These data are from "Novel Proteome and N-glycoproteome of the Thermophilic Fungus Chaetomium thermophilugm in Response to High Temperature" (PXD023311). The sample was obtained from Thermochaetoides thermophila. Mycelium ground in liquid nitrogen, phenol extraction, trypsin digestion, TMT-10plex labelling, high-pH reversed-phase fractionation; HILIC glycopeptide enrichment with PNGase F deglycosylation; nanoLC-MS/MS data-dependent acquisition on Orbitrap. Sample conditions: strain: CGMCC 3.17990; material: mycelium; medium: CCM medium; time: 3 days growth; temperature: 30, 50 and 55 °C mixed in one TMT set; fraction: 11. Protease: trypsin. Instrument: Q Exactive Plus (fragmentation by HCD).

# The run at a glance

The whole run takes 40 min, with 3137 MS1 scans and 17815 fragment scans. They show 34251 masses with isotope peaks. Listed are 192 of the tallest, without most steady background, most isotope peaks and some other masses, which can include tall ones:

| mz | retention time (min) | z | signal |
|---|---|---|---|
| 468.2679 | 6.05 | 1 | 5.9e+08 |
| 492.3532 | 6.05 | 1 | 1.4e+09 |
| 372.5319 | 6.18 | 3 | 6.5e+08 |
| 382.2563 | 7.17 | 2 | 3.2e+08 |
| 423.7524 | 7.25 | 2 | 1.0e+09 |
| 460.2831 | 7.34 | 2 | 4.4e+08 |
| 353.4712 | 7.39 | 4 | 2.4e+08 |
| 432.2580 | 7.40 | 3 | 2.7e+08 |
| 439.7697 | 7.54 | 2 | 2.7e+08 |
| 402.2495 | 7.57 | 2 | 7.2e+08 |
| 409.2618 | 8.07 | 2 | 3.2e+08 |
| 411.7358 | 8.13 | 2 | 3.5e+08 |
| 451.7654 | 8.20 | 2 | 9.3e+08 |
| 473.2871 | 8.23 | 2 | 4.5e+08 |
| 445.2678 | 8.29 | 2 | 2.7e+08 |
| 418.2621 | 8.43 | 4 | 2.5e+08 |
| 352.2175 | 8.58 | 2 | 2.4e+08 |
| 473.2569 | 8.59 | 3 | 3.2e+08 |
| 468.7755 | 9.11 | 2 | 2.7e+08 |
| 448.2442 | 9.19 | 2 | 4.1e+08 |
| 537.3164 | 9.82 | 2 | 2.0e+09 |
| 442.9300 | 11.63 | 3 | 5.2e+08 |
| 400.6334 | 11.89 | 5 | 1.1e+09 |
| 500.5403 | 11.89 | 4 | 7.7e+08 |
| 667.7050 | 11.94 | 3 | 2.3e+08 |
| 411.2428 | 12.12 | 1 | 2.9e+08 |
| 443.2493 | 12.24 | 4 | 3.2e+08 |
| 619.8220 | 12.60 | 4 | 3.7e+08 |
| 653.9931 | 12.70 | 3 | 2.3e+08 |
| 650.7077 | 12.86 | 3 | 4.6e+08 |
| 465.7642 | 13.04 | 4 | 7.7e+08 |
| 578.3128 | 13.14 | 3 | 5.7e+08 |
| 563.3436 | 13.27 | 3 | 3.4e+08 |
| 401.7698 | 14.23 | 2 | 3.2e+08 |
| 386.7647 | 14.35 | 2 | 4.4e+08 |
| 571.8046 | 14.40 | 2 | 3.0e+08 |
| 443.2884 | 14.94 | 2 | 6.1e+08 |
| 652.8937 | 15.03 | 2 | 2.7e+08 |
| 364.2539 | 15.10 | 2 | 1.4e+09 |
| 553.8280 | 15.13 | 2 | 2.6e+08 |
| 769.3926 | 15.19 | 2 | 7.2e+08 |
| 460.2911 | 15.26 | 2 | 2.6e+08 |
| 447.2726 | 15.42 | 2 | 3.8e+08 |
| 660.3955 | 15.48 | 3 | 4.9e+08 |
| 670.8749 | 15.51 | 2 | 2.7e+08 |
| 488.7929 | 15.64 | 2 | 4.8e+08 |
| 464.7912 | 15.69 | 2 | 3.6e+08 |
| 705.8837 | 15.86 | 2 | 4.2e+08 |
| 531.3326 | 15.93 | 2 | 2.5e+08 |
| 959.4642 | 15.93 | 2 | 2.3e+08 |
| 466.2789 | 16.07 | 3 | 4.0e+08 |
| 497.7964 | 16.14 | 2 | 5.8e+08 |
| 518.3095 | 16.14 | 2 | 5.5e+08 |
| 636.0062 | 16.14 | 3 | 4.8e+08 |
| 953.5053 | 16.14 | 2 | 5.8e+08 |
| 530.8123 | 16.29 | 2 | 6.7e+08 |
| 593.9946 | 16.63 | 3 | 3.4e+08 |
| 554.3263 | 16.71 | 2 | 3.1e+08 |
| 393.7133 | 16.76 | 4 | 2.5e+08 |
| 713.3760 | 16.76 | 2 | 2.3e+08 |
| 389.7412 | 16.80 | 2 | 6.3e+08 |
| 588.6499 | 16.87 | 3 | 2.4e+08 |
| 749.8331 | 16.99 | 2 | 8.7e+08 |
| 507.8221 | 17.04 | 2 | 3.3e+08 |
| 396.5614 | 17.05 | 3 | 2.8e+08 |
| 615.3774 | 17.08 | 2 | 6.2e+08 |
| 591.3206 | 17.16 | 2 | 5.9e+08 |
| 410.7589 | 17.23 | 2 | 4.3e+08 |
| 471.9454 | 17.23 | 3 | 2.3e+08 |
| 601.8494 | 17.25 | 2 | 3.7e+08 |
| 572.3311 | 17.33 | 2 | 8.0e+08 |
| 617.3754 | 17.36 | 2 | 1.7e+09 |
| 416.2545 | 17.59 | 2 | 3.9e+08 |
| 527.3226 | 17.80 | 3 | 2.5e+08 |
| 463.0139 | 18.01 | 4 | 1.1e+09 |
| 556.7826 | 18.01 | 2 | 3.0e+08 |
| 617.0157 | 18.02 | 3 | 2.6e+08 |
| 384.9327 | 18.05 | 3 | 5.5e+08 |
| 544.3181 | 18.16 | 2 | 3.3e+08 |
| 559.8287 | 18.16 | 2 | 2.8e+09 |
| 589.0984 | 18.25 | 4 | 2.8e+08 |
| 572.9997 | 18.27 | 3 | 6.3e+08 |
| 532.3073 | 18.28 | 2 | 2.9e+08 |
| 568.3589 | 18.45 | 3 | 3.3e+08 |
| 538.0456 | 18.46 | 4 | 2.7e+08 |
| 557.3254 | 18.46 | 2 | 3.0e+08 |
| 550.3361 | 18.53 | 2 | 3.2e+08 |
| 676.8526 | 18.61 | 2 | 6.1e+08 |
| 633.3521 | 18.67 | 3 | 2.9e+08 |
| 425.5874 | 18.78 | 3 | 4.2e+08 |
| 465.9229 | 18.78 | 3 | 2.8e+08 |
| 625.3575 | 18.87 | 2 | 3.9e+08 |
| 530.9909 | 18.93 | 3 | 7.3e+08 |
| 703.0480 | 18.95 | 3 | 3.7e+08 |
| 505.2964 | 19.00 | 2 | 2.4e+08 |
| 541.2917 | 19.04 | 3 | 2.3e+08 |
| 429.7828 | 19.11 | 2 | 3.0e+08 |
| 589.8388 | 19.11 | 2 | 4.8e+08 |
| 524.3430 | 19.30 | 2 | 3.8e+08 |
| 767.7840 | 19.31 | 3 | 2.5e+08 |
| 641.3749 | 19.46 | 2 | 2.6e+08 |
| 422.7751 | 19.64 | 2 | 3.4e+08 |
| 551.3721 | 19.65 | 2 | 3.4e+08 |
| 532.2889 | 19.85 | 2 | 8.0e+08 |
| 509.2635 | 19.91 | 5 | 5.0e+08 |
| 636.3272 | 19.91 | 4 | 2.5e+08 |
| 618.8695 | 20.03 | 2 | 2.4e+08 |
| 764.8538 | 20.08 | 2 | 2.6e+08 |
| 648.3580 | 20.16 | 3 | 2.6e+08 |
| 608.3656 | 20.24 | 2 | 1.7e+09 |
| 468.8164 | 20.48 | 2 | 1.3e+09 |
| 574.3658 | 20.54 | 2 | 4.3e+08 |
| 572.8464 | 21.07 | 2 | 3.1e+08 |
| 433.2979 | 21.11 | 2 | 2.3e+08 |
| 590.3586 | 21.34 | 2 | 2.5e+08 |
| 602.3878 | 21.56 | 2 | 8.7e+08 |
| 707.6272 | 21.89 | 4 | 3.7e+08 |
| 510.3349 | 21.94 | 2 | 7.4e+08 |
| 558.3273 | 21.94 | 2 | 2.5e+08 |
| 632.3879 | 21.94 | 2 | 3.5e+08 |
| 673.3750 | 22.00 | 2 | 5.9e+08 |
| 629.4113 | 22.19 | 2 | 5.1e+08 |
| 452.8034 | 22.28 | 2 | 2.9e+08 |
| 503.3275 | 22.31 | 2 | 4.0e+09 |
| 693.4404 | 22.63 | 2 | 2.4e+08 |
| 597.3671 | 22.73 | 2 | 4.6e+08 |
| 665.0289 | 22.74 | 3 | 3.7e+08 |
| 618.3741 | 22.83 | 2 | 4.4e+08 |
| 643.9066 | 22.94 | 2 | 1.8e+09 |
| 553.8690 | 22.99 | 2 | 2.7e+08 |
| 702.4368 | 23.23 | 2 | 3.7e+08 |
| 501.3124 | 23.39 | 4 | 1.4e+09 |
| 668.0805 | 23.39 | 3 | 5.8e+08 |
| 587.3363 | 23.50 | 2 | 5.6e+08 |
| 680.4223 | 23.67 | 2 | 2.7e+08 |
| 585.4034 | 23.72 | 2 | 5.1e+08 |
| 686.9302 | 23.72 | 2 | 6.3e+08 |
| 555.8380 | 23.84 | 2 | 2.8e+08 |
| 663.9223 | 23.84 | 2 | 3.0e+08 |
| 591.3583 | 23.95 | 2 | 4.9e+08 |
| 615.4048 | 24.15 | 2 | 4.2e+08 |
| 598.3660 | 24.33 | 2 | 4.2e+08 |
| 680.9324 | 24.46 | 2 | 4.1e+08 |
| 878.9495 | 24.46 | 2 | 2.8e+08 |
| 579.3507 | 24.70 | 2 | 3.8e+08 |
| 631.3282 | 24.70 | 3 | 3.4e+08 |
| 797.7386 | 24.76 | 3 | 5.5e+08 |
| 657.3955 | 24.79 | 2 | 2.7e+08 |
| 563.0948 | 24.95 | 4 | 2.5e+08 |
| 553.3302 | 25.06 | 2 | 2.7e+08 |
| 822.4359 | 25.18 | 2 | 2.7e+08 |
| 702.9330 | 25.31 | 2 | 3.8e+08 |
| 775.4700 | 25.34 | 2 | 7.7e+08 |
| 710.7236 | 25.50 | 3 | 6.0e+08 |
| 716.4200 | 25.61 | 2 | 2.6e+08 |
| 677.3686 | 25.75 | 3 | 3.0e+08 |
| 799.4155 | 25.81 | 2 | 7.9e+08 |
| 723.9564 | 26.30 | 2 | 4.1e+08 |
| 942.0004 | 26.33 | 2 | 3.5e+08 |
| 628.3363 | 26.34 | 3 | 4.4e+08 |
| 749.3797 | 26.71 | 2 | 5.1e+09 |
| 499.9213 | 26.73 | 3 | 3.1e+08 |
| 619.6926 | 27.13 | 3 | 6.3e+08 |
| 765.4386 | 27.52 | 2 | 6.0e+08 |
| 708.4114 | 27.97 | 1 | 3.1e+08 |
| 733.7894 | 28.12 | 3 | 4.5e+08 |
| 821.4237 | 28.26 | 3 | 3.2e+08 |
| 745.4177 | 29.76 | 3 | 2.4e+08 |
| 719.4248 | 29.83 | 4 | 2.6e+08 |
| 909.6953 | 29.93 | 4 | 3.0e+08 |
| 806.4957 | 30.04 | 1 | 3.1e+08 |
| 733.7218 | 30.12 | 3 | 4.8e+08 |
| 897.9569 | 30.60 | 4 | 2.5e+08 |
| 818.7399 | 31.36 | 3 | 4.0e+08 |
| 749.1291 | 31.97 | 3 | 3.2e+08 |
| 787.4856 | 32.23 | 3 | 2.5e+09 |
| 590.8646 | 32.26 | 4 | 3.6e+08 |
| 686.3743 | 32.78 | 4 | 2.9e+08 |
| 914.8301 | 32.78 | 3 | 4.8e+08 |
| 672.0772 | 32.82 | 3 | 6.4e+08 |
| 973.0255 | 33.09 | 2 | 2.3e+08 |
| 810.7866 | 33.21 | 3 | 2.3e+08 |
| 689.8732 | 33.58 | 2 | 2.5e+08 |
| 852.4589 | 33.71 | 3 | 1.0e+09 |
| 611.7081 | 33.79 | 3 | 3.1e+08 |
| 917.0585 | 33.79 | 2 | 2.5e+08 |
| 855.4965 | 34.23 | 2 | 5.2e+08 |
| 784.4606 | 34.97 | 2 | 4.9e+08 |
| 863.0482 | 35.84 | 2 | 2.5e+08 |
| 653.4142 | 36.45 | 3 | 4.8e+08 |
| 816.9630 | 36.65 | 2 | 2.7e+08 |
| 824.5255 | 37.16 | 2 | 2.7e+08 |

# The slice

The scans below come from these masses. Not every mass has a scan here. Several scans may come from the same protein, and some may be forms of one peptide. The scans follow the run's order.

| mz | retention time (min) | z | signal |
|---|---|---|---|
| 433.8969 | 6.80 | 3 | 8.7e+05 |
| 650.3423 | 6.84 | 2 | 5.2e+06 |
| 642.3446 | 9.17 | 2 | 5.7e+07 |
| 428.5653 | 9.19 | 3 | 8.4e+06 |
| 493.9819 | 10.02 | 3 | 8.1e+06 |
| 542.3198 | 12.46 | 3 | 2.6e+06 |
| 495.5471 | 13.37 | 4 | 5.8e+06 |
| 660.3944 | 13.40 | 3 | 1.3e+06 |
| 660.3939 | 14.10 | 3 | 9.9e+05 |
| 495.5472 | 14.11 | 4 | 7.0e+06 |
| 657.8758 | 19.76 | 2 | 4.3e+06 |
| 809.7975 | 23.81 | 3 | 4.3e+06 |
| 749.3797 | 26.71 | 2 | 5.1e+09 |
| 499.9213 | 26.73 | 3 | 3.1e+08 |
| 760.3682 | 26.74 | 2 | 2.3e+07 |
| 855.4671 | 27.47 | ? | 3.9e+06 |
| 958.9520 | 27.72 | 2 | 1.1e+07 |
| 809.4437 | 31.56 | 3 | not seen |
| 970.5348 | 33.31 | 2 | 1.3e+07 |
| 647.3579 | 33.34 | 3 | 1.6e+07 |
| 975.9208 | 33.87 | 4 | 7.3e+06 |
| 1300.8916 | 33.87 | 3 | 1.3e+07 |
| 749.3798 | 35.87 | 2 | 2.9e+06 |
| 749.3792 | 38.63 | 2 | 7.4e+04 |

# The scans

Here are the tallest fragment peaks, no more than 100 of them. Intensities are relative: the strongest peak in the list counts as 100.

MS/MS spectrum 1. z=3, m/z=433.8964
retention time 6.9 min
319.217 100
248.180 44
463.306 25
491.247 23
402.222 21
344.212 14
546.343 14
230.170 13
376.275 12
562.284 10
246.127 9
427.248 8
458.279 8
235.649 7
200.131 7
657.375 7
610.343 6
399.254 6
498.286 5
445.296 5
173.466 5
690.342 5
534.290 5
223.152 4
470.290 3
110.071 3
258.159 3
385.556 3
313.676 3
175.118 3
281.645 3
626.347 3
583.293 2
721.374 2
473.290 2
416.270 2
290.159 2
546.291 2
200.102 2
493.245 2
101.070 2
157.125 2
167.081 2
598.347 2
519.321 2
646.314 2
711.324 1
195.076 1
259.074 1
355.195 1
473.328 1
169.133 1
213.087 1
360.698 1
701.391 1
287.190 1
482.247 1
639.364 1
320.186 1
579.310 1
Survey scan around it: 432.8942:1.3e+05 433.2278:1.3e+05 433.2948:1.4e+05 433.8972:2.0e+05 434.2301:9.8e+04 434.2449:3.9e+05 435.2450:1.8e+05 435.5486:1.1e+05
First choice: (+229.16)-GGM(+15.99)AQM(+15.99)SK(+229.16)
Confidence: 0.99
Next best: none close
From: Glucanase (CTHT_0031000, G0S477, Chaetomium thermophilum)
Fragment ions: 101.070 is imm(Q) | 223.152 is y2-H2O++ | 230.170 is intact tag | 287.190 is b1 | 344.212 is b2 | 360.698 is y4-H2O++ | 376.275 is y1 | 427.248 is b3-CH4SO | 445.296 is y2-H2O | 463.306 is y2 | 491.247 is b3 | 498.286 is b4-CH4SO | 534.290 is a4 | 546.343 is y3-CH4SO | 562.284 is b4 | 610.343 is y3 | 626.347 is b5-CH4SO | 690.342 is b5 | 721.374 is y4-NH3

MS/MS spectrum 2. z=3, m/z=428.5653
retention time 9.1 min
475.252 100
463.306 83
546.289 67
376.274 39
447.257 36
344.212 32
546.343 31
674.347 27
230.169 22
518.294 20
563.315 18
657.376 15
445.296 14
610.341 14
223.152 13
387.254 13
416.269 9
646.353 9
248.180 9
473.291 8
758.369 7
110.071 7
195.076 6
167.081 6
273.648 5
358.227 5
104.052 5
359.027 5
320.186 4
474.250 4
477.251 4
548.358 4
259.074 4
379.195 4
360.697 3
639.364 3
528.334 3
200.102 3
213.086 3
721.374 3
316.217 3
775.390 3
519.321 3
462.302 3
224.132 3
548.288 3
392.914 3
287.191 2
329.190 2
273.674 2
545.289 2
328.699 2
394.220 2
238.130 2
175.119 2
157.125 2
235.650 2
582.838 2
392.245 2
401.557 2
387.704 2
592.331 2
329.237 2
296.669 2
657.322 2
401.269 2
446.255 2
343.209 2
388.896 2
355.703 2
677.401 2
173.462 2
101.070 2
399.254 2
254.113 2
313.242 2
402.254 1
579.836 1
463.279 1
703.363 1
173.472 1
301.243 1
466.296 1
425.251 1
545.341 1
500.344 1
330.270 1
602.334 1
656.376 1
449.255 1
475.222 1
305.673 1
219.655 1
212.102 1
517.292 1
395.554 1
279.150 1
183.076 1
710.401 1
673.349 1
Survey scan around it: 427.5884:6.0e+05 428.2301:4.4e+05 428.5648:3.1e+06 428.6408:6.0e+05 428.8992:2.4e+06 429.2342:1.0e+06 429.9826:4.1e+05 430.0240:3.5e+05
Relative to scan 1, the neutral mass is about 15.99 Da lighter. The peaks in common include scan 1's b1, b2, y1, y2 and y3. Shifted by that mass: scan 1's b3 to 475.252, b4 to 546.289, b5 to 674.347.
First choice: (+229.16)-GGMAQM(+15.99)SK(+229.16)
Confidence: 0.99
Next best: none close
From: Glucanase (CTHT_0031000, G0S477, Chaetomium thermophilum)
Fragment ions: 101.070 is imm(Q) | 104.052 is imm(M) | 200.102 is int(AQ) | 223.152 is y2-H2O++ | 230.169 is intact tag | 273.674 is y3-CH4SO++ | 287.191 is b1 | 296.669 is y3-H2O++ | 305.673 is y3++ | 316.217 is a2 | 344.212 is b2 | 360.697 is y4-H2O++ | 376.274 is y1 | 445.296 is y2-H2O | 447.257 is a3 | 463.306 is y2 | 475.252 is b3 | 518.294 is a4 | 546.289 is b4 | 546.343 is y3-CH4SO | 592.331 is y3-H2O | 610.341 is y3 | 646.353 is a5 | 657.322 is b5-NH3 | 674.347 is b5 | 721.374 is y4-NH3

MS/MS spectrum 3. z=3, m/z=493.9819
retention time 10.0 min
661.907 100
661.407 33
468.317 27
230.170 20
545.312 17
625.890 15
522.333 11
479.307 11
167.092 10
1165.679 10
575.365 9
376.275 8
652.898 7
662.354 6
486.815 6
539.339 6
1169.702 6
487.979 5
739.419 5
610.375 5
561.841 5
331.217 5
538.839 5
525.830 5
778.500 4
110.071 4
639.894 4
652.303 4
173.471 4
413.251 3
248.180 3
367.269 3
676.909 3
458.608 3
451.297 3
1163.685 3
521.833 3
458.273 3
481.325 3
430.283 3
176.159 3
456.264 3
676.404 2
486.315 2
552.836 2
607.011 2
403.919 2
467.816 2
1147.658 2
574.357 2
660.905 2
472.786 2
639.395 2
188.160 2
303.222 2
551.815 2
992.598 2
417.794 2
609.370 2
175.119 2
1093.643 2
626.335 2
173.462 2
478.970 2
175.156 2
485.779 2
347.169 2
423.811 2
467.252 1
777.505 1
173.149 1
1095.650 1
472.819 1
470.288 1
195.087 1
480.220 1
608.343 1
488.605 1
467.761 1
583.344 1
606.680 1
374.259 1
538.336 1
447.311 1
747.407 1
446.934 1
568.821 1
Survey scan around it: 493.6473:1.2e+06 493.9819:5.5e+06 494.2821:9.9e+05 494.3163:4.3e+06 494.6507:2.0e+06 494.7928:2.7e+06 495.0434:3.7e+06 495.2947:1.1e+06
First choice: (+229.16)-TVDTTK(+229.16)K(+229.16)
Confidence: 0.99
Next best: none close
From: Glucanase (CTHT_0031000, G0S477, Chaetomium thermophilum)
Fragment ions: 230.170 is intact tag | 303.222 is a1 | 331.217 is b1 | 367.269 is y2++ | 376.275 is y1 | 417.794 is y3++ | 430.283 is b2 | 468.317 is y4++ | 487.979 is precursor-H2O+++ | 525.830 is y5++ | 545.312 is b3 | 552.836 is b6++ | 575.365 is y6++ | 747.407 is b5

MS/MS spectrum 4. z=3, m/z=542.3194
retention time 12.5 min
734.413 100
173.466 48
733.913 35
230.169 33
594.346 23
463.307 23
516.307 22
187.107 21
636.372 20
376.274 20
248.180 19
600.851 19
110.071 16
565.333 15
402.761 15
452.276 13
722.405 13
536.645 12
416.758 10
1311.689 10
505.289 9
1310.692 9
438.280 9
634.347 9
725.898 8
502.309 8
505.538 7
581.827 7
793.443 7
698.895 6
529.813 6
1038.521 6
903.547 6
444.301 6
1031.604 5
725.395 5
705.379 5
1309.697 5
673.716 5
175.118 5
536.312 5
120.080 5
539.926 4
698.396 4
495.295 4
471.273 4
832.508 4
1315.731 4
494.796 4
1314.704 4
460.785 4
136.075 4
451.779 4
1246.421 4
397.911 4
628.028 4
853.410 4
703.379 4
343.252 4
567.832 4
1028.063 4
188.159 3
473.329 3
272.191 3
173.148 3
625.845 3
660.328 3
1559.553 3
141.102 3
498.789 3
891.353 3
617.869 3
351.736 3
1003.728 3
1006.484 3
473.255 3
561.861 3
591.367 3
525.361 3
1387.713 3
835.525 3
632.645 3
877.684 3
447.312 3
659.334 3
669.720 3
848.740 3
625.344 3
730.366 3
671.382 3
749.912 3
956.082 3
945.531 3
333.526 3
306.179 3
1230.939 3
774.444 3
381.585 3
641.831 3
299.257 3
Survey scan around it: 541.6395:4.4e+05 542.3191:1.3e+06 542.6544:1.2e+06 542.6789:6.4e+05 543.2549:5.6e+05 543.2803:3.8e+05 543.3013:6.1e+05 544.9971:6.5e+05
First choice: (+229.16)-K(+229.16)GGMAQMSK(+229.16)
Confidence: 0.99
Next best: none close
From: Glucanase (CTHT_0031000, G0S477, Chaetomium thermophilum)
Fragment ions: 230.169 is intact tag | 376.274 is y1 | 416.758 is b4++ | 452.276 is b5++ | 463.307 is y2 | 516.307 is b6++ | 536.312 is precursor-H2O+++ | 536.645 is precursor-NH3+++ | 581.827 is b7++ | 594.346 is y3 | 625.344 is b8++ | 625.845 is b8++ M+1 | 705.379 is y4-NH3 | 722.405 is y4 | 793.443 is y5 | 832.508 is b4 | 903.547 is b5 | 1031.604 is b6 | 1038.521 is y8

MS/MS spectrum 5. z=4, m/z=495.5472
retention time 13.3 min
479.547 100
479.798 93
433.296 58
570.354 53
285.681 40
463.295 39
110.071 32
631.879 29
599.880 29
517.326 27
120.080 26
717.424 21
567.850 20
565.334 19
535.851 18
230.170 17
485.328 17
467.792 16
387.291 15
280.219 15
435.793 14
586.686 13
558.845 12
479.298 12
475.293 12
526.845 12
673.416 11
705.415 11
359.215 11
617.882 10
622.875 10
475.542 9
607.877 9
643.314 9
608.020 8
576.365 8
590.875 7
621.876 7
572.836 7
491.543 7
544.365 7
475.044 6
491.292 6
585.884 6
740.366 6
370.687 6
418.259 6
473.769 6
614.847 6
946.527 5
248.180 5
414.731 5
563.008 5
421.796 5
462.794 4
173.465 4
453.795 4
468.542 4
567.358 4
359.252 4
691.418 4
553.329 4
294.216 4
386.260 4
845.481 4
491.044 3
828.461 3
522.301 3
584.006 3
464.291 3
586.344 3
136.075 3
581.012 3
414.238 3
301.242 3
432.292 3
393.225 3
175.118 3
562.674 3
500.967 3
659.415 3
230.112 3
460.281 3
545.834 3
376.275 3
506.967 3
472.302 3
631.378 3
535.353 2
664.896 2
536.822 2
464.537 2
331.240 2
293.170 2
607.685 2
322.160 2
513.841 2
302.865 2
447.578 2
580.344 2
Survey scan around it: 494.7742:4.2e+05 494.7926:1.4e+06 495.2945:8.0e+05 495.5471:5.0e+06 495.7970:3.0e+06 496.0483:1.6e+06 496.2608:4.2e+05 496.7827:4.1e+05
First choice: (+229.16)-K(+229.16)M(+15.99)TVVTQFH(+57.02)K(+229.16)
Confidence: 0.90
Next best: none close
From: Glucanase (CTHT_0031000, G0S477, Chaetomium thermophilum)
Fragment ions: 110.071 is imm(H) | 120.080 is imm(F) | 230.170 is intact tag | 285.681 is y2++ | 294.216 is b1++ | 359.215 is y3++ | 359.252 is y1-NH3 | 376.275 is y1 | 414.731 is y4-NH3++ | 418.259 is b3++ | 467.792 is b4++ | 473.769 is y5++ | 479.547 is precursor-CH4SO++++ | 479.798 is precursor-CH4SO++++ M+1 | 491.044 is precursor-H2O++++ | 491.292 is precursor-NH3++++ | 491.543 is precursor-NH3++++ M+1 | 517.326 is b5++ | 553.329 is y2-NH3 | 558.845 is b6-H2O++ | 567.850 is b6++ | 570.354 is y2 | 572.836 is y7++ | 614.847 is y8-NH3++ | 622.875 is b7-H2O++ | 631.879 is b7++ | 705.415 is b8++ | 717.424 is y3 | 828.461 is y4-NH3 | 845.481 is y4 | 946.527 is y5

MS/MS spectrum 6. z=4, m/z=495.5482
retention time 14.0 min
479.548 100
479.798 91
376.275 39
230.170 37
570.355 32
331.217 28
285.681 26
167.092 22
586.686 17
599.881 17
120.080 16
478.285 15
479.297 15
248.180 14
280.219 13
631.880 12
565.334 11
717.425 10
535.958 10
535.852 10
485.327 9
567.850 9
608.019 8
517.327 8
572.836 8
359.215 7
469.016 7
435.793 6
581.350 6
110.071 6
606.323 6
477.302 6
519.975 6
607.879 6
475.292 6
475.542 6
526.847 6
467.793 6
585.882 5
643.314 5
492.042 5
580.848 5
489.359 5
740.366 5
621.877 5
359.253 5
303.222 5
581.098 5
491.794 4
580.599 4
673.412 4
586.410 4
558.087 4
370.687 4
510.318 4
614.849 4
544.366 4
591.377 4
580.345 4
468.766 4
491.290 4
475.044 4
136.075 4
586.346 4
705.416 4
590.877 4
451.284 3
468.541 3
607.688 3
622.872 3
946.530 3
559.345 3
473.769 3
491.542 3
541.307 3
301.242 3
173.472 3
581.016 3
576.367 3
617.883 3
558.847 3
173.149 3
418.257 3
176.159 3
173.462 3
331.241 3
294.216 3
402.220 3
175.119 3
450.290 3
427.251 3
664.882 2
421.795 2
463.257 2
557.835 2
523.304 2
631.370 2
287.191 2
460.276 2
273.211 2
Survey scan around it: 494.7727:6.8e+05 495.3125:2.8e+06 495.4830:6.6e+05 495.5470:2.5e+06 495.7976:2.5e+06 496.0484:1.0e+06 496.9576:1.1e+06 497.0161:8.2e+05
The same precursor as scan 5. The peaks in common include that scan's y1, y2, y2++, y3, y3++, y5, y5++ and y7++.
First choice: (+229.16)-K(+229.16)M(+15.99)TVVTQFH(+57.02)K(+229.16)
Confidence: 0.90
Next best: none close
From: Glucanase (CTHT_0031000, G0S477, Chaetomium thermophilum)
Fragment ions: 110.071 is imm(H) | 120.080 is imm(F) | 230.170 is intact tag | 285.681 is y2++ | 294.216 is b1++ | 359.215 is y3++ | 359.253 is y1-NH3 | 376.275 is y1 | 418.257 is b3++ | 467.793 is b4++ | 473.769 is y5++ | 479.548 is precursor-CH4SO++++ | 479.798 is precursor-CH4SO++++ M+1 | 491.290 is precursor-NH3++++ | 491.542 is precursor-NH3++++ M+1 | 491.794 is precursor-NH3++++ M+2 | 492.042 is precursor-NH3++++ M+3 | 517.327 is b5++ | 523.304 is y6++ | 558.847 is b6-H2O++ | 559.345 is b6-H2O++ M+1 | 567.850 is b6++ | 570.355 is y2 | 572.836 is y7++ | 614.849 is y8-NH3++ | 622.872 is b7-H2O++ | 631.880 is b7++ | 705.416 is b8++ | 717.425 is y3 | 946.530 is y5

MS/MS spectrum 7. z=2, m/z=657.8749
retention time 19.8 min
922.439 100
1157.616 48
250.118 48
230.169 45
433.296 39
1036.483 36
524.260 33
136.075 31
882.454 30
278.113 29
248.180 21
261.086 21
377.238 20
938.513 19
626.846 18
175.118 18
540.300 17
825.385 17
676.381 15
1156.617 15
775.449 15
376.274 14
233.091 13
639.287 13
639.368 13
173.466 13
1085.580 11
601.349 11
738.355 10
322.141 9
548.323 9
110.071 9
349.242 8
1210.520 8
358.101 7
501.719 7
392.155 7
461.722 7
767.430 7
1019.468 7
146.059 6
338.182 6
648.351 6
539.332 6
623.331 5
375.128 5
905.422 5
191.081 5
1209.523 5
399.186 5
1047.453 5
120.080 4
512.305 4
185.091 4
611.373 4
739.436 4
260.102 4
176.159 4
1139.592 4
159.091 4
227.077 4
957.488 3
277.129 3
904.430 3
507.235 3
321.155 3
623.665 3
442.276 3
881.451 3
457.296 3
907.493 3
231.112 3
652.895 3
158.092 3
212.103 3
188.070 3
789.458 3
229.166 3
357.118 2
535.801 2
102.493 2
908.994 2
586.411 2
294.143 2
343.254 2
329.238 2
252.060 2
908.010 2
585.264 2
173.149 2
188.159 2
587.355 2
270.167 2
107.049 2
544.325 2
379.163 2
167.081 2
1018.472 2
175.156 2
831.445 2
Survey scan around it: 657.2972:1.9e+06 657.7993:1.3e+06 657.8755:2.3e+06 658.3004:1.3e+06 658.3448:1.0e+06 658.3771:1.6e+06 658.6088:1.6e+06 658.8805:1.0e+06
First choice: (+229.16)-FYVQDGK(+229.16)
Confidence: 0.99
Next best: none close
From: Glucanase (CTHT_0031000, G0S477, Chaetomium thermophilum)
Fragment ions: 120.080 is imm(F) | 136.075 is imm(Y) | 230.169 is intact tag | 349.242 is a1 | 376.274 is y1 | 377.238 is b1 | 433.296 is y2 | 512.305 is a2 | 540.300 is b2 | 548.323 is y3 | 611.373 is a3 | 639.368 is b3 | 676.381 is y4 | 739.436 is a4 | 767.430 is b4 | 775.449 is y5 | 882.454 is b5 | 938.513 is y6

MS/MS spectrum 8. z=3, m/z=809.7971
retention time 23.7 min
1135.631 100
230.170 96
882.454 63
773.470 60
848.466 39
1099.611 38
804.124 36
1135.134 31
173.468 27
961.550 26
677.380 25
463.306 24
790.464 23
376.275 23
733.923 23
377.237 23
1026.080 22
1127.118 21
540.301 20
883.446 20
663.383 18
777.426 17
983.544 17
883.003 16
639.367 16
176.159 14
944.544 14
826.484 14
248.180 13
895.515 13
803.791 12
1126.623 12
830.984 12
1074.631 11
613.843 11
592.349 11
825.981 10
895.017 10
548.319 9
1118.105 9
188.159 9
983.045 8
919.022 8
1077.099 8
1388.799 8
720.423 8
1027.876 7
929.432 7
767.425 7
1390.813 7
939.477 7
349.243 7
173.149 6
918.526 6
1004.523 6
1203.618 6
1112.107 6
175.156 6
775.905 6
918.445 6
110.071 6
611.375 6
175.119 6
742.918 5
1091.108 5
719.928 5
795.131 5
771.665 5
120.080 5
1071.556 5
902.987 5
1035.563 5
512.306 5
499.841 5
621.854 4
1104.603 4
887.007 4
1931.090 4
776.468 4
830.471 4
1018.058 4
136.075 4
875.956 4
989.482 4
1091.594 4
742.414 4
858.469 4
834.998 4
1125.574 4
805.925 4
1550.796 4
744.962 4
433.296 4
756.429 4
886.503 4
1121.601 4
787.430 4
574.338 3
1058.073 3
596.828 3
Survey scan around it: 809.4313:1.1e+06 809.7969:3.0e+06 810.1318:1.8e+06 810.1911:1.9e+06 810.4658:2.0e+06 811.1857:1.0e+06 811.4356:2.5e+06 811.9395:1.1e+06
Compared with scan 7, the neutral mass is about 1112.63 Da heavier. The peaks in common include scan 7's b1, b2, b3, b4 and y1.
First choice: (+229.16)-FYVQD(+57.02)GK(+229.16)IIANAESK(+229.16)
Confidence: 0.70
Next best: another sequence or form (prob. 0.30)
From: Glucanase (CTHT_0031000, G0S477, Chaetomium thermophilum), if the peptide is right
Fragment ions: 120.080 is imm(F) | 136.075 is imm(Y) | 230.170 is intact tag | 349.243 is a1 | 376.275 is y1 | 377.237 is b1 | 463.306 is y2 | 512.306 is a2 | 540.301 is b2 | 574.338 is y3-H2O | 592.349 is y3 | 611.375 is a3 | 639.367 is b3 | 663.383 is y4 | 677.380 is b7++ | 733.923 is b8++ | 744.962 is y10++ | 767.425 is b4 | 777.426 is y5 | 790.464 is b9++ | 803.791 is precursor-H2O+++ | 804.124 is precursor-NH3+++ | 825.981 is b10++ | 826.484 is b10++ M+1 | 830.984 is y11++ | 848.466 is y6 | 883.003 is b11++ | 886.503 is y12-NH3++ | 887.007 is y12-NH3++ M+1 | 895.017 is y12++ | 895.515 is y12++ M+1 | 918.526 is b12++ | 919.022 is b12++ M+1 | 939.477 is b5 | 944.544 is y13++ | 961.550 is y7 | 983.045 is b13++ | 983.544 is b13++ M+1 | 1026.080 is y14++ | 1074.631 is y8

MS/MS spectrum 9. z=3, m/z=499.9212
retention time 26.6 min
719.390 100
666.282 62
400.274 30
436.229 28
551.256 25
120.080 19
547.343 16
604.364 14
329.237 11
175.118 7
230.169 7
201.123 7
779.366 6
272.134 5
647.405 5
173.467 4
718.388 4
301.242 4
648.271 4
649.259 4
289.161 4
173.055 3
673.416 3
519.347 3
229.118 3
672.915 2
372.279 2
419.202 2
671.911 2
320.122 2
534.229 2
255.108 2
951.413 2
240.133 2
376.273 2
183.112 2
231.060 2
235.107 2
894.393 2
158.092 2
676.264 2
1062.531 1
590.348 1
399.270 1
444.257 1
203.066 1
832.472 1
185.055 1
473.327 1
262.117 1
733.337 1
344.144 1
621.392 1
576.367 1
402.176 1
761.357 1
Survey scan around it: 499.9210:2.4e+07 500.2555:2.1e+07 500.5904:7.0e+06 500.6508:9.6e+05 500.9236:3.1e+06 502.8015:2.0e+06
First choice: (+229.16)-VAFGDIDDFNR
Confidence: 0.99
Next best: none close
From: Glucanase (CTHT_0031000, G0S477, Chaetomium thermophilum)
Fragment ions: 120.080 is imm(F) | 158.092 is y1-NH3 | 173.055 is int(GD) | 175.118 is y1 | 201.123 is int(DI-CO) | 203.066 is int(DD-CO) | 229.118 is int(DI) | 230.169 is intact tag | 231.060 is int(DD) | 262.117 is int(FN) | 272.134 is y2-NH3 | 289.161 is y2 | 301.242 is a1 | 320.122 is int(FGD) | 329.237 is b1 | 344.144 is int(DID) | 372.279 is a2 | 400.274 is b2 | 419.202 is y3-NH3 | 436.229 is y3 | 519.347 is a3 | 534.229 is y4-NH3 | 547.343 is b3 | 551.256 is y4 | 576.367 is a4 | 604.364 is b4 | 648.271 is y5-H2O | 649.259 is y5-NH3 | 666.282 is y5 | 719.390 is b5 | 761.357 is y6-H2O | 779.366 is y6 | 832.472 is b6 | 894.393 is y7 | 951.413 is y8 | 1062.531 is b8

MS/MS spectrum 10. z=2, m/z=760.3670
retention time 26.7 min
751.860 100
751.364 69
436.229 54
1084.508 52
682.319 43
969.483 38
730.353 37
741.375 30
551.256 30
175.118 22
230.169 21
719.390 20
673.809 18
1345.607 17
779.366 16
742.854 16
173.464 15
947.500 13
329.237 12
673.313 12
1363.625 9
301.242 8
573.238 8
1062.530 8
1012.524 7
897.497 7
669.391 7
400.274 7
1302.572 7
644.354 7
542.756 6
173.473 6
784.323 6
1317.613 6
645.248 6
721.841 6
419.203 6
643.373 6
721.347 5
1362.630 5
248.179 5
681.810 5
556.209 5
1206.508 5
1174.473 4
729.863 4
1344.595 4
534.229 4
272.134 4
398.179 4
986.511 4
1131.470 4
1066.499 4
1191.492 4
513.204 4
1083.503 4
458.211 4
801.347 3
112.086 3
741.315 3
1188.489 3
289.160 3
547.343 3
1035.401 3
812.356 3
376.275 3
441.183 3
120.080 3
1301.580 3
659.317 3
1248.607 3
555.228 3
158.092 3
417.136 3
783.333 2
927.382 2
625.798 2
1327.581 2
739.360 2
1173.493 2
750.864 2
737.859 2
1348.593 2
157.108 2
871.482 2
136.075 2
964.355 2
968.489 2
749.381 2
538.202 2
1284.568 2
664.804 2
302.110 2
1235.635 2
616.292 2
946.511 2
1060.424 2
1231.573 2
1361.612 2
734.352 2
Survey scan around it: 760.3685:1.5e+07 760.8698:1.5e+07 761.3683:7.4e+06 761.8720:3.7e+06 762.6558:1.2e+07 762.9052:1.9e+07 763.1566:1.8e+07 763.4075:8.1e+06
Relative to scan 9, the neutral mass is about 21.98 Da heavier. Recurring here: that scan's b1, b2, b3, b5, y1, y2, y3 and y4. Moved by the same mass: that scan's b8 to 1084.508, y6 to 801.347.
First choice: (+229.16)-VAFGDIDDFNR with a sodium ion in place of a proton (+21.982 Da) (unlocalised)
Confidence: 0.90
Next best: none close
From: Glucanase (CTHT_0031000, G0S477, Chaetomium thermophilum)
Fragment ions: 112.086 is imm(R-NH3) | 120.080 is imm(F) | 157.108 is y1-H2O | 158.092 is y1-NH3 | 175.118 is y1 | 230.169 is intact tag | 272.134 is y2-NH3 | 289.160 is y2 | 301.242 is a1 | 329.237 is b1 | 400.274 is b2 | 419.203 is y3-NH3 | 436.229 is y3 | 534.229 is y4-NH3 | 547.343 is b3 | 551.256 is y4 | 719.390 is b5 | 751.364 is precursor-H2O++ | 751.860 is precursor-NH3++ | 783.333 is y6-H2O | 784.323 is y6-NH3 | 801.347 is y6 | 969.483 is b7 | 1066.499 is b8-H2O | 1084.508 is b8 | 1173.493 is y10-H2O | 1174.473 is y10-NH3 | 1191.492 is y10 | 1231.573 is b9 | 1345.607 is b10

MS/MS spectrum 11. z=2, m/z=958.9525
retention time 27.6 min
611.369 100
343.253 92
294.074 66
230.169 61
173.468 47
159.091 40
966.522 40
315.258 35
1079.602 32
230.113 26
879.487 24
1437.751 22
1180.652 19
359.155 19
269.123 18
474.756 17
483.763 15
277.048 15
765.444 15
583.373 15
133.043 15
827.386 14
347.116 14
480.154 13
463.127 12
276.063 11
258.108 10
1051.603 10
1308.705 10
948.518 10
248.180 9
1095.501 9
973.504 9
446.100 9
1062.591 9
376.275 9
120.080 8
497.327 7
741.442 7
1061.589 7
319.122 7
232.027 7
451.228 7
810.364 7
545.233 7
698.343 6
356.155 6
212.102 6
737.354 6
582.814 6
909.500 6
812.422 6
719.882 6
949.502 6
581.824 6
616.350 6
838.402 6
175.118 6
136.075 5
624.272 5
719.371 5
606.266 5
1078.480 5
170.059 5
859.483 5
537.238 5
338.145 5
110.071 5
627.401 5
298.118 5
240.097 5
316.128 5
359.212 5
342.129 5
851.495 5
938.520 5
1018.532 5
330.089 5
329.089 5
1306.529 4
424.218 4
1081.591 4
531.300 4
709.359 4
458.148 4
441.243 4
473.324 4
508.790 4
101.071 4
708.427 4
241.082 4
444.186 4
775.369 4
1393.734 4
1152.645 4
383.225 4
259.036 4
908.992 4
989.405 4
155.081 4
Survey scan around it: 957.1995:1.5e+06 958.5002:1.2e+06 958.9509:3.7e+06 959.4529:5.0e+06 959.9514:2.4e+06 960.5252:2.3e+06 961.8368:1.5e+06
First choice: (+229.16)-IPGNPGNSITQEWC(+57.02)D
Confidence: 0.99
Next best: none close
From: Glucanase (CTHT_0031000, G0S477, Chaetomium thermophilum)
Fragment ions: 101.071 is imm(Q) | 133.043 is imm(C(cam)) | 155.081 is int(PG) | 159.091 is imm(W) | 212.102 is int(NP) | 230.113 is int(TQ) | 230.169 is intact tag | 240.097 is int(QE-H2O) | 258.108 is int(QE) | 269.123 is int(PGN) | 276.063 is y2-H2O | 294.074 is y2 | 298.118 is int(EW-H2O) | 315.258 is a1 | 316.128 is int(EW) | 319.122 is int(WC(+57.02)-CO) | 343.253 is b1 | 347.116 is int(WC(+57.02)) | 356.155 is int(PGNS) | 359.155 is int(TQE) | 444.186 is int(QEW) | 480.154 is y3 | 497.327 is b3 | 537.238 is int(PGNPGN) | 545.233 is int(TQEW) | 583.373 is a4 | 611.369 is b4 | 708.427 is b5 | 765.444 is b6 | 851.495 is a7 | 879.487 is b7 | 938.520 is a8 | 966.522 is b8 | 1051.603 is a9 | 1061.589 is b9-H2O | 1062.591 is b9-H2O M+1 | 1079.602 is b9 | 1180.652 is b10 | 1306.529 is y11 | 1308.705 is b11 | 1437.751 is b12

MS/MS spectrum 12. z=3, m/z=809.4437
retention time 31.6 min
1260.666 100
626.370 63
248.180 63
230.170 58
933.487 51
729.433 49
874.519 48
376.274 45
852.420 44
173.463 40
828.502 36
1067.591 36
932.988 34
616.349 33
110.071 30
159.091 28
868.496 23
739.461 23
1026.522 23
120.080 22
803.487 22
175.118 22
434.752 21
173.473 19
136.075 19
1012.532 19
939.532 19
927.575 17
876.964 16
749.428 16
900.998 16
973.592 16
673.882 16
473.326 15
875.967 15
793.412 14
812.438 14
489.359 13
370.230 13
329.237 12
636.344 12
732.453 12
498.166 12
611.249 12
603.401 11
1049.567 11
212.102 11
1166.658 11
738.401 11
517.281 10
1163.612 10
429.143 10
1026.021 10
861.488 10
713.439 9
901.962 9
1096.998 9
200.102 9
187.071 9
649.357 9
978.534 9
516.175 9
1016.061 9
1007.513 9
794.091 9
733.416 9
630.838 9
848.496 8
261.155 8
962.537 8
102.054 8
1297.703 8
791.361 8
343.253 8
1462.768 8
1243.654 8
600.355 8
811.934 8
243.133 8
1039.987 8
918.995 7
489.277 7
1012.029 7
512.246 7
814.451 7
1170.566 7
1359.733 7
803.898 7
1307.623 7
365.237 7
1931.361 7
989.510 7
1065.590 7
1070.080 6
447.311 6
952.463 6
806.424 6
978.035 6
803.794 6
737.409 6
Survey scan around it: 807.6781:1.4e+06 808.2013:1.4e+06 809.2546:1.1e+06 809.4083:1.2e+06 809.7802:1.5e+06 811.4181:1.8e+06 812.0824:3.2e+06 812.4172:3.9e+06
First choice: (+229.16)-VPAEIEAQVPNSNVIFSNIR
Confidence: 0.99
Next best: none close
From: Glucanase (CTHT_0031000, G0S477, Chaetomium thermophilum)
Fragment ions: 102.054 is imm(E) | 120.080 is imm(F) | 175.118 is y1 | 230.170 is intact tag | 329.237 is b1 | 489.277 is y4 | 512.246 is int(PNSNV) | 626.370 is b4 | 630.838 is y11++ | 636.344 is y5 | 749.428 is y6 | 848.496 is y7 | 868.496 is b6 | 939.532 is b7 | 962.537 is y8 | 1049.567 is y9 | 1067.591 is b8 | 1163.612 is y10 | 1166.658 is b9 | 1260.666 is y11 | 1359.733 is y12

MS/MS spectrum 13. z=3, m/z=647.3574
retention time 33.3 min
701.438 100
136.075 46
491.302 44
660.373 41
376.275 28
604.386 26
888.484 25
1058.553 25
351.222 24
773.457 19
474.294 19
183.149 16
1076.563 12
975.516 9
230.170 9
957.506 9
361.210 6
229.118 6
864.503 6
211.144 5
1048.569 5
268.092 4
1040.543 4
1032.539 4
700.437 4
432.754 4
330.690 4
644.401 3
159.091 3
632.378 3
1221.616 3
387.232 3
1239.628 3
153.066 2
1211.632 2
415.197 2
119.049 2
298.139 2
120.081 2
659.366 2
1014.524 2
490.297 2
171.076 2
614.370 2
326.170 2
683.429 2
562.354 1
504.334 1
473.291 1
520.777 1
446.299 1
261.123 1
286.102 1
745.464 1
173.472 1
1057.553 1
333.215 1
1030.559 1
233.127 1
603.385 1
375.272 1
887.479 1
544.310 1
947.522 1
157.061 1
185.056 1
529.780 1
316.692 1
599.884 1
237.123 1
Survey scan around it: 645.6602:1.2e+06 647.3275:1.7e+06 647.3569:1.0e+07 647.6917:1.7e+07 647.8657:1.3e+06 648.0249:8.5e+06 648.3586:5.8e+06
First choice: (+229.16)-MLWLDSTYPIDK(+229.16)
Confidence: 0.99
Next best: none close
From: Glucanase (CTHT_0031000, G0S477, Chaetomium thermophilum)
Fragment ions: 136.075 is imm(Y) | 159.091 is imm(W) | 183.149 is int(PI-CO) | 211.144 is int(PI) | 229.118 is int(LD) | 230.170 is intact tag | 233.127 is int(YP-CO) | 261.123 is int(YP) | 326.170 is int(PID) | 333.215 is a1 | 351.222 is y4++ | 361.210 is b1 | 376.275 is y1 | 415.197 is int(WLD) | 432.754 is y5++ | 446.299 is a2 | 473.291 is y2-H2O | 474.294 is b2 | 491.302 is y2 | 604.386 is y3 | 632.378 is a3 | 660.373 is b3 | 683.429 is y4-H2O | 701.438 is y4 | 745.464 is a4 | 773.457 is b4 | 864.503 is y5 | 888.484 is b5 | 947.522 is a6 | 957.506 is b6-H2O | 975.516 is b6 | 1048.569 is a7 | 1058.553 is b7-H2O | 1076.563 is b7 | 1211.632 is a8 | 1221.616 is b8-H2O | 1239.628 is b8

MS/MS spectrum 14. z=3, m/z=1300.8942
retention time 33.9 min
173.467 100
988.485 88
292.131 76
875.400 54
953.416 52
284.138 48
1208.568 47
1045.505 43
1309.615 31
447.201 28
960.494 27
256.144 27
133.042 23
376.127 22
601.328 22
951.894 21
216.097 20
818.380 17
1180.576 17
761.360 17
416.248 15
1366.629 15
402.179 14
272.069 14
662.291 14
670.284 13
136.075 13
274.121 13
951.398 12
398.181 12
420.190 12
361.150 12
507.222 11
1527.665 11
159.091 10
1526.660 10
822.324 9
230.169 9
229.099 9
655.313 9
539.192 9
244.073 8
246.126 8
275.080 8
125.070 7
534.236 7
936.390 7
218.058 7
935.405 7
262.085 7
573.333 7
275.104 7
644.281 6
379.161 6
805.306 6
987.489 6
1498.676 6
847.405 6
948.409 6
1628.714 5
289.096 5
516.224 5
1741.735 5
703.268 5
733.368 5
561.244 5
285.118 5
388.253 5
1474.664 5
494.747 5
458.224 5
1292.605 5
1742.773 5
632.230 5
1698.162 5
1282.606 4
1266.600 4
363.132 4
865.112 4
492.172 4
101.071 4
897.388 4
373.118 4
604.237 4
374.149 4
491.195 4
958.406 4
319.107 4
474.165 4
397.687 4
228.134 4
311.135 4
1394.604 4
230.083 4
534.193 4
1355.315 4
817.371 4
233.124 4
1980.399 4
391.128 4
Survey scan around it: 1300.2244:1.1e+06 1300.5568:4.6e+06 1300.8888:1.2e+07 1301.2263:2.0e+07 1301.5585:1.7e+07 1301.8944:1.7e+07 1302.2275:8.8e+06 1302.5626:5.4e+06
First choice: (+229.16)-WGQC(+57.02)GGIGYTGC(+57.02)TNC(+57.02)VAGTTC(+57.02)TELNPWYSQC(+57.02)L
Confidence: 0.99
Next best: none close
From: Glucanase (CTHT_0031000, G0S477, Chaetomium thermophilum)
Fragment ions: 101.071 is imm(Q) | 133.042 is imm(C(cam)) | 136.075 is imm(Y) | 159.091 is imm(W) | 216.097 is int(TN) | 218.058 is int(C(+57.02)G) | 228.134 is int(LN) | 230.169 is intact tag | 244.073 is int(C(+57.02)T-H2O) | 256.144 is int(PW-CO) | 262.085 is int(C(+57.02)T) | 274.121 is y2-H2O | 275.080 is int(NC(+57.02)) | 284.138 is int(PW) | 289.096 is int(QC(+57.02)) | 292.131 is y2 | 319.107 is int(TGC(+57.02)) | 361.150 is int(YSQ-H2O) | 363.132 is int(TTC(+57.02)) | 373.118 is int(C(+57.02)TE-H2O) | 374.149 is int(NC(+57.02)V) | 376.127 is int(C(+57.02)TN) | 379.161 is int(YSQ) | 388.253 is a1 | 391.128 is int(C(+57.02)TE) | 398.181 is int(NPW) | 402.179 is y3-H2O | 416.248 is b1 | 420.190 is y3 | 447.201 is int(PWY) | 458.224 is int(TELN) | 492.172 is int(TC(+57.02)TE) | 507.222 is y4 | 534.236 is int(PWYS) | 539.192 is int(YSQC(+57.02)) | 561.244 is int(NPWY) | 573.333 is a3 | 601.328 is b3 | 662.291 is int(PWYSQ) | 670.284 is y5 | 733.368 is a4 | 761.360 is b4 | 818.380 is b5 | 822.324 is int(PWYSQC(+57.02)) | 847.405 is a6 | 875.400 is b6 | 935.405 is y7-H2O | 936.390 is y7-NH3 | 953.416 is y7 | 960.494 is a7 | 988.485 is b7 | 1045.505 is b8 | 1180.576 is a9 | 1208.568 is b9 | 1309.615 is b10 | 1366.629 is b11 | 1498.676 is a12 | 1526.660 is b12 | 1527.665 is b12 M+1

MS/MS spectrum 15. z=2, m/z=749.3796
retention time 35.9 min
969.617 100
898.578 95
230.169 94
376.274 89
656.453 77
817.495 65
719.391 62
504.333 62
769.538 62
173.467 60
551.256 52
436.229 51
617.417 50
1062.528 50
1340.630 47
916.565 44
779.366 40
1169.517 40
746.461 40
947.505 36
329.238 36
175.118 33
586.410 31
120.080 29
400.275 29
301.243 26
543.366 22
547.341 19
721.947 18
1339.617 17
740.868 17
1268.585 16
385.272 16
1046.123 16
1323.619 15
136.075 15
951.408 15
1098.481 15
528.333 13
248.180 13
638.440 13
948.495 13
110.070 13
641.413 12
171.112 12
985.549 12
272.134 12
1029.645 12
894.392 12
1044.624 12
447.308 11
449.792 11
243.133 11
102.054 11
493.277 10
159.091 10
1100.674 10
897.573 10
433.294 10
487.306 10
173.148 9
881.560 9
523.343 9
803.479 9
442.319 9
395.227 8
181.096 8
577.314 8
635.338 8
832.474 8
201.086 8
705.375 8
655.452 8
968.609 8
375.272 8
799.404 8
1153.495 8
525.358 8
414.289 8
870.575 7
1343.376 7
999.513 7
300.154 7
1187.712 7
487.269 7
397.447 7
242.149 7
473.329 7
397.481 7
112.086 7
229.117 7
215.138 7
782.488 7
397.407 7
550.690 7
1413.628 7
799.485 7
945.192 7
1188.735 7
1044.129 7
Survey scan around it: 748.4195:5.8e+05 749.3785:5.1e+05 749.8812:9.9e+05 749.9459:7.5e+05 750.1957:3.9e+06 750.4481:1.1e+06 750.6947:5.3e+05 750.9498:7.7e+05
Same neutral mass as scan 9, in a different charge state, but 9 min later. Shared peaks include that scan's b6, b8, y1, y3, y4, y6, y7 and y8.
First choice: (+229.16)-VAFGDIDDFNR
Confidence: 0.99
Next best: none close
From: Glucanase (CTHT_0031000, G0S477, Chaetomium thermophilum)
Fragment ions: 112.086 is imm(R-NH3) | 120.080 is imm(F) | 175.118 is y1 | 230.169 is intact tag | 272.134 is y2-NH3 | 301.243 is a1 | 329.238 is b1 | 400.275 is b2 | 436.229 is y3 | 547.341 is b3 | 551.256 is y4 | 719.391 is b5 | 740.868 is precursor-NH3++ | 779.366 is y6 | 832.474 is b6 | 894.392 is y7 | 947.505 is b7 | 951.408 is y8 | 1062.528 is b8 | 1098.481 is y9 | 1169.517 is y10

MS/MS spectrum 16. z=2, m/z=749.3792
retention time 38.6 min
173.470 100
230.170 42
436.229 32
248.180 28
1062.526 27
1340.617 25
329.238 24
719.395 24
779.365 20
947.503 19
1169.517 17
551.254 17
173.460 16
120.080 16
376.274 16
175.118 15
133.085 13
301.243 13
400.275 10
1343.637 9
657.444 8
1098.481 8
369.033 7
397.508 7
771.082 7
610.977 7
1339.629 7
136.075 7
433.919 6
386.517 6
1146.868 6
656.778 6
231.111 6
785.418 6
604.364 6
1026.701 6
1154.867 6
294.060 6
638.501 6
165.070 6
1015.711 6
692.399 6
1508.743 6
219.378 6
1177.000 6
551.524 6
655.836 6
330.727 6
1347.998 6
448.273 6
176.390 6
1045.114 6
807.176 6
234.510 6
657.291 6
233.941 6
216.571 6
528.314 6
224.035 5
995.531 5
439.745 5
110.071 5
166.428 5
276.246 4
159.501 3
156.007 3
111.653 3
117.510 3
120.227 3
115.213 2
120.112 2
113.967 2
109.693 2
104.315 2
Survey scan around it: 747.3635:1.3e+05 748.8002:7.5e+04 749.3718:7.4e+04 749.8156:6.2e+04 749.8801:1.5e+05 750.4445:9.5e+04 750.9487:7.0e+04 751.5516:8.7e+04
The same precursor as scan 15, but 3 min later. Shared peaks include that scan's b7, b8, y1, y3, y4, y6, y9 and y10.
First choice: (+229.16)-VAFGDIDDFNR
Confidence: 0.99
Next best: none close
From: Glucanase (CTHT_0031000, G0S477, Chaetomium thermophilum)
Fragment ions: 120.080 is imm(F) | 175.118 is y1 | 230.170 is intact tag | 301.243 is a1 | 329.238 is b1 | 400.275 is b2 | 436.229 is y3 | 551.254 is y4 | 604.364 is b4 | 719.395 is b5 | 779.365 is y6 | 947.503 is b7 | 1062.526 is b8 | 1098.481 is y9 | 1169.517 is y10

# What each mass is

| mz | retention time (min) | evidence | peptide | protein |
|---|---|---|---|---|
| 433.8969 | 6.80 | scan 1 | (+229.16)-GGM(+15.99)AQM(+15.99)SK(+229.16) | Glucanase (G0S477) |
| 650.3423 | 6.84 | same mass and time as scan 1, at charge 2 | (+229.16)-GGM(+15.99)AQM(+15.99)SK(+229.16) | Glucanase (G0S477) |
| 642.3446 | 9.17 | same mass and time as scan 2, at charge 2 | (+229.16)-GGMAQM(+15.99)SK(+229.16) | Glucanase (G0S477) |
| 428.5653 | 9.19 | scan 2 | (+229.16)-GGMAQM(+15.99)SK(+229.16) | Glucanase (G0S477) |
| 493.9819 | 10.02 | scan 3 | (+229.16)-TVDTTK(+229.16)K(+229.16) | Glucanase (G0S477) |
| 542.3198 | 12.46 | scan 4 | (+229.16)-K(+229.16)GGMAQMSK(+229.16) | Glucanase (G0S477) |
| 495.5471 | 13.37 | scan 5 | (+229.16)-K(+229.16)M(+15.99)TVVTQFH(+57.02)K(+229.16) | Glucanase (G0S477) |
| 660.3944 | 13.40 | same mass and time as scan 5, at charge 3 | (+229.16)-K(+229.16)M(+15.99)TVVTQFH(+57.02)K(+229.16) | Glucanase (G0S477) |
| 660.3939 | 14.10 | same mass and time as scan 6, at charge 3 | (+229.16)-K(+229.16)M(+15.99)TVVTQFH(+57.02)K(+229.16) | Glucanase (G0S477) |
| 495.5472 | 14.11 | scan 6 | (+229.16)-K(+229.16)M(+15.99)TVVTQFH(+57.02)K(+229.16) | Glucanase (G0S477) |
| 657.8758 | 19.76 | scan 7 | (+229.16)-FYVQDGK(+229.16) | Glucanase (G0S477) |
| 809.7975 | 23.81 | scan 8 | (+229.16)-FYVQD(+57.02)GK(+229.16)IIANAESK(+229.16) (uncertain) | Glucanase (G0S477), if the peptide is right |
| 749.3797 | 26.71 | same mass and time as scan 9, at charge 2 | (+229.16)-VAFGDIDDFNR | Glucanase (G0S477) |
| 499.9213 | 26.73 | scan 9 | (+229.16)-VAFGDIDDFNR | Glucanase (G0S477) |
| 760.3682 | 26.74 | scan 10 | (+229.16)-VAFGDIDDFNR with a sodium ion in place of a proton (+21.982 Da); the site is not settled | Glucanase (G0S477) |
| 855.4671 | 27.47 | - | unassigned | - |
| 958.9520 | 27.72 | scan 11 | (+229.16)-IPGNPGNSITQEWC(+57.02)D | Glucanase (G0S477) |
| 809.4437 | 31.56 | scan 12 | (+229.16)-VPAEIEAQVPNSNVIFSNIR | Glucanase (G0S477) |
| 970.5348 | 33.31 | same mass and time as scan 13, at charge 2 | (+229.16)-MLWLDSTYPIDK(+229.16) | Glucanase (G0S477) |
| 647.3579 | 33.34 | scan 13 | (+229.16)-MLWLDSTYPIDK(+229.16) | Glucanase (G0S477) |
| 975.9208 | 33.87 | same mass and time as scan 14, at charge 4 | (+229.16)-WGQC(+57.02)GGIGYTGC(+57.02)TNC(+57.02)VAGTTC(+57.02)TELNPWYSQC(+57.02)L | Glucanase (G0S477) |
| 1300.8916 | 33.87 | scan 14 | (+229.16)-WGQC(+57.02)GGIGYTGC(+57.02)TNC(+57.02)VAGTTC(+57.02)TELNPWYSQC(+57.02)L | Glucanase (G0S477) |
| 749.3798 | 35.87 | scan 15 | (+229.16)-VAFGDIDDFNR | Glucanase (G0S477) |
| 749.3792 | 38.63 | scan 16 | (+229.16)-VAFGDIDDFNR | Glucanase (G0S477) |

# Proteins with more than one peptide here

- Scans 1, 2, 3, 4, 5, 6, 7, 9, 10, 11, 12, 13, 14, 15 and 16: 10 peptides of Glucanase (CTHT_0031000, G0S477, Chaetomium thermophilum). These scans cover residues 298-313, 325-331, 340-354, 358-377, 397-408, 425-444 and 499-530 of its 530 residues. Scan 8 may belong here too.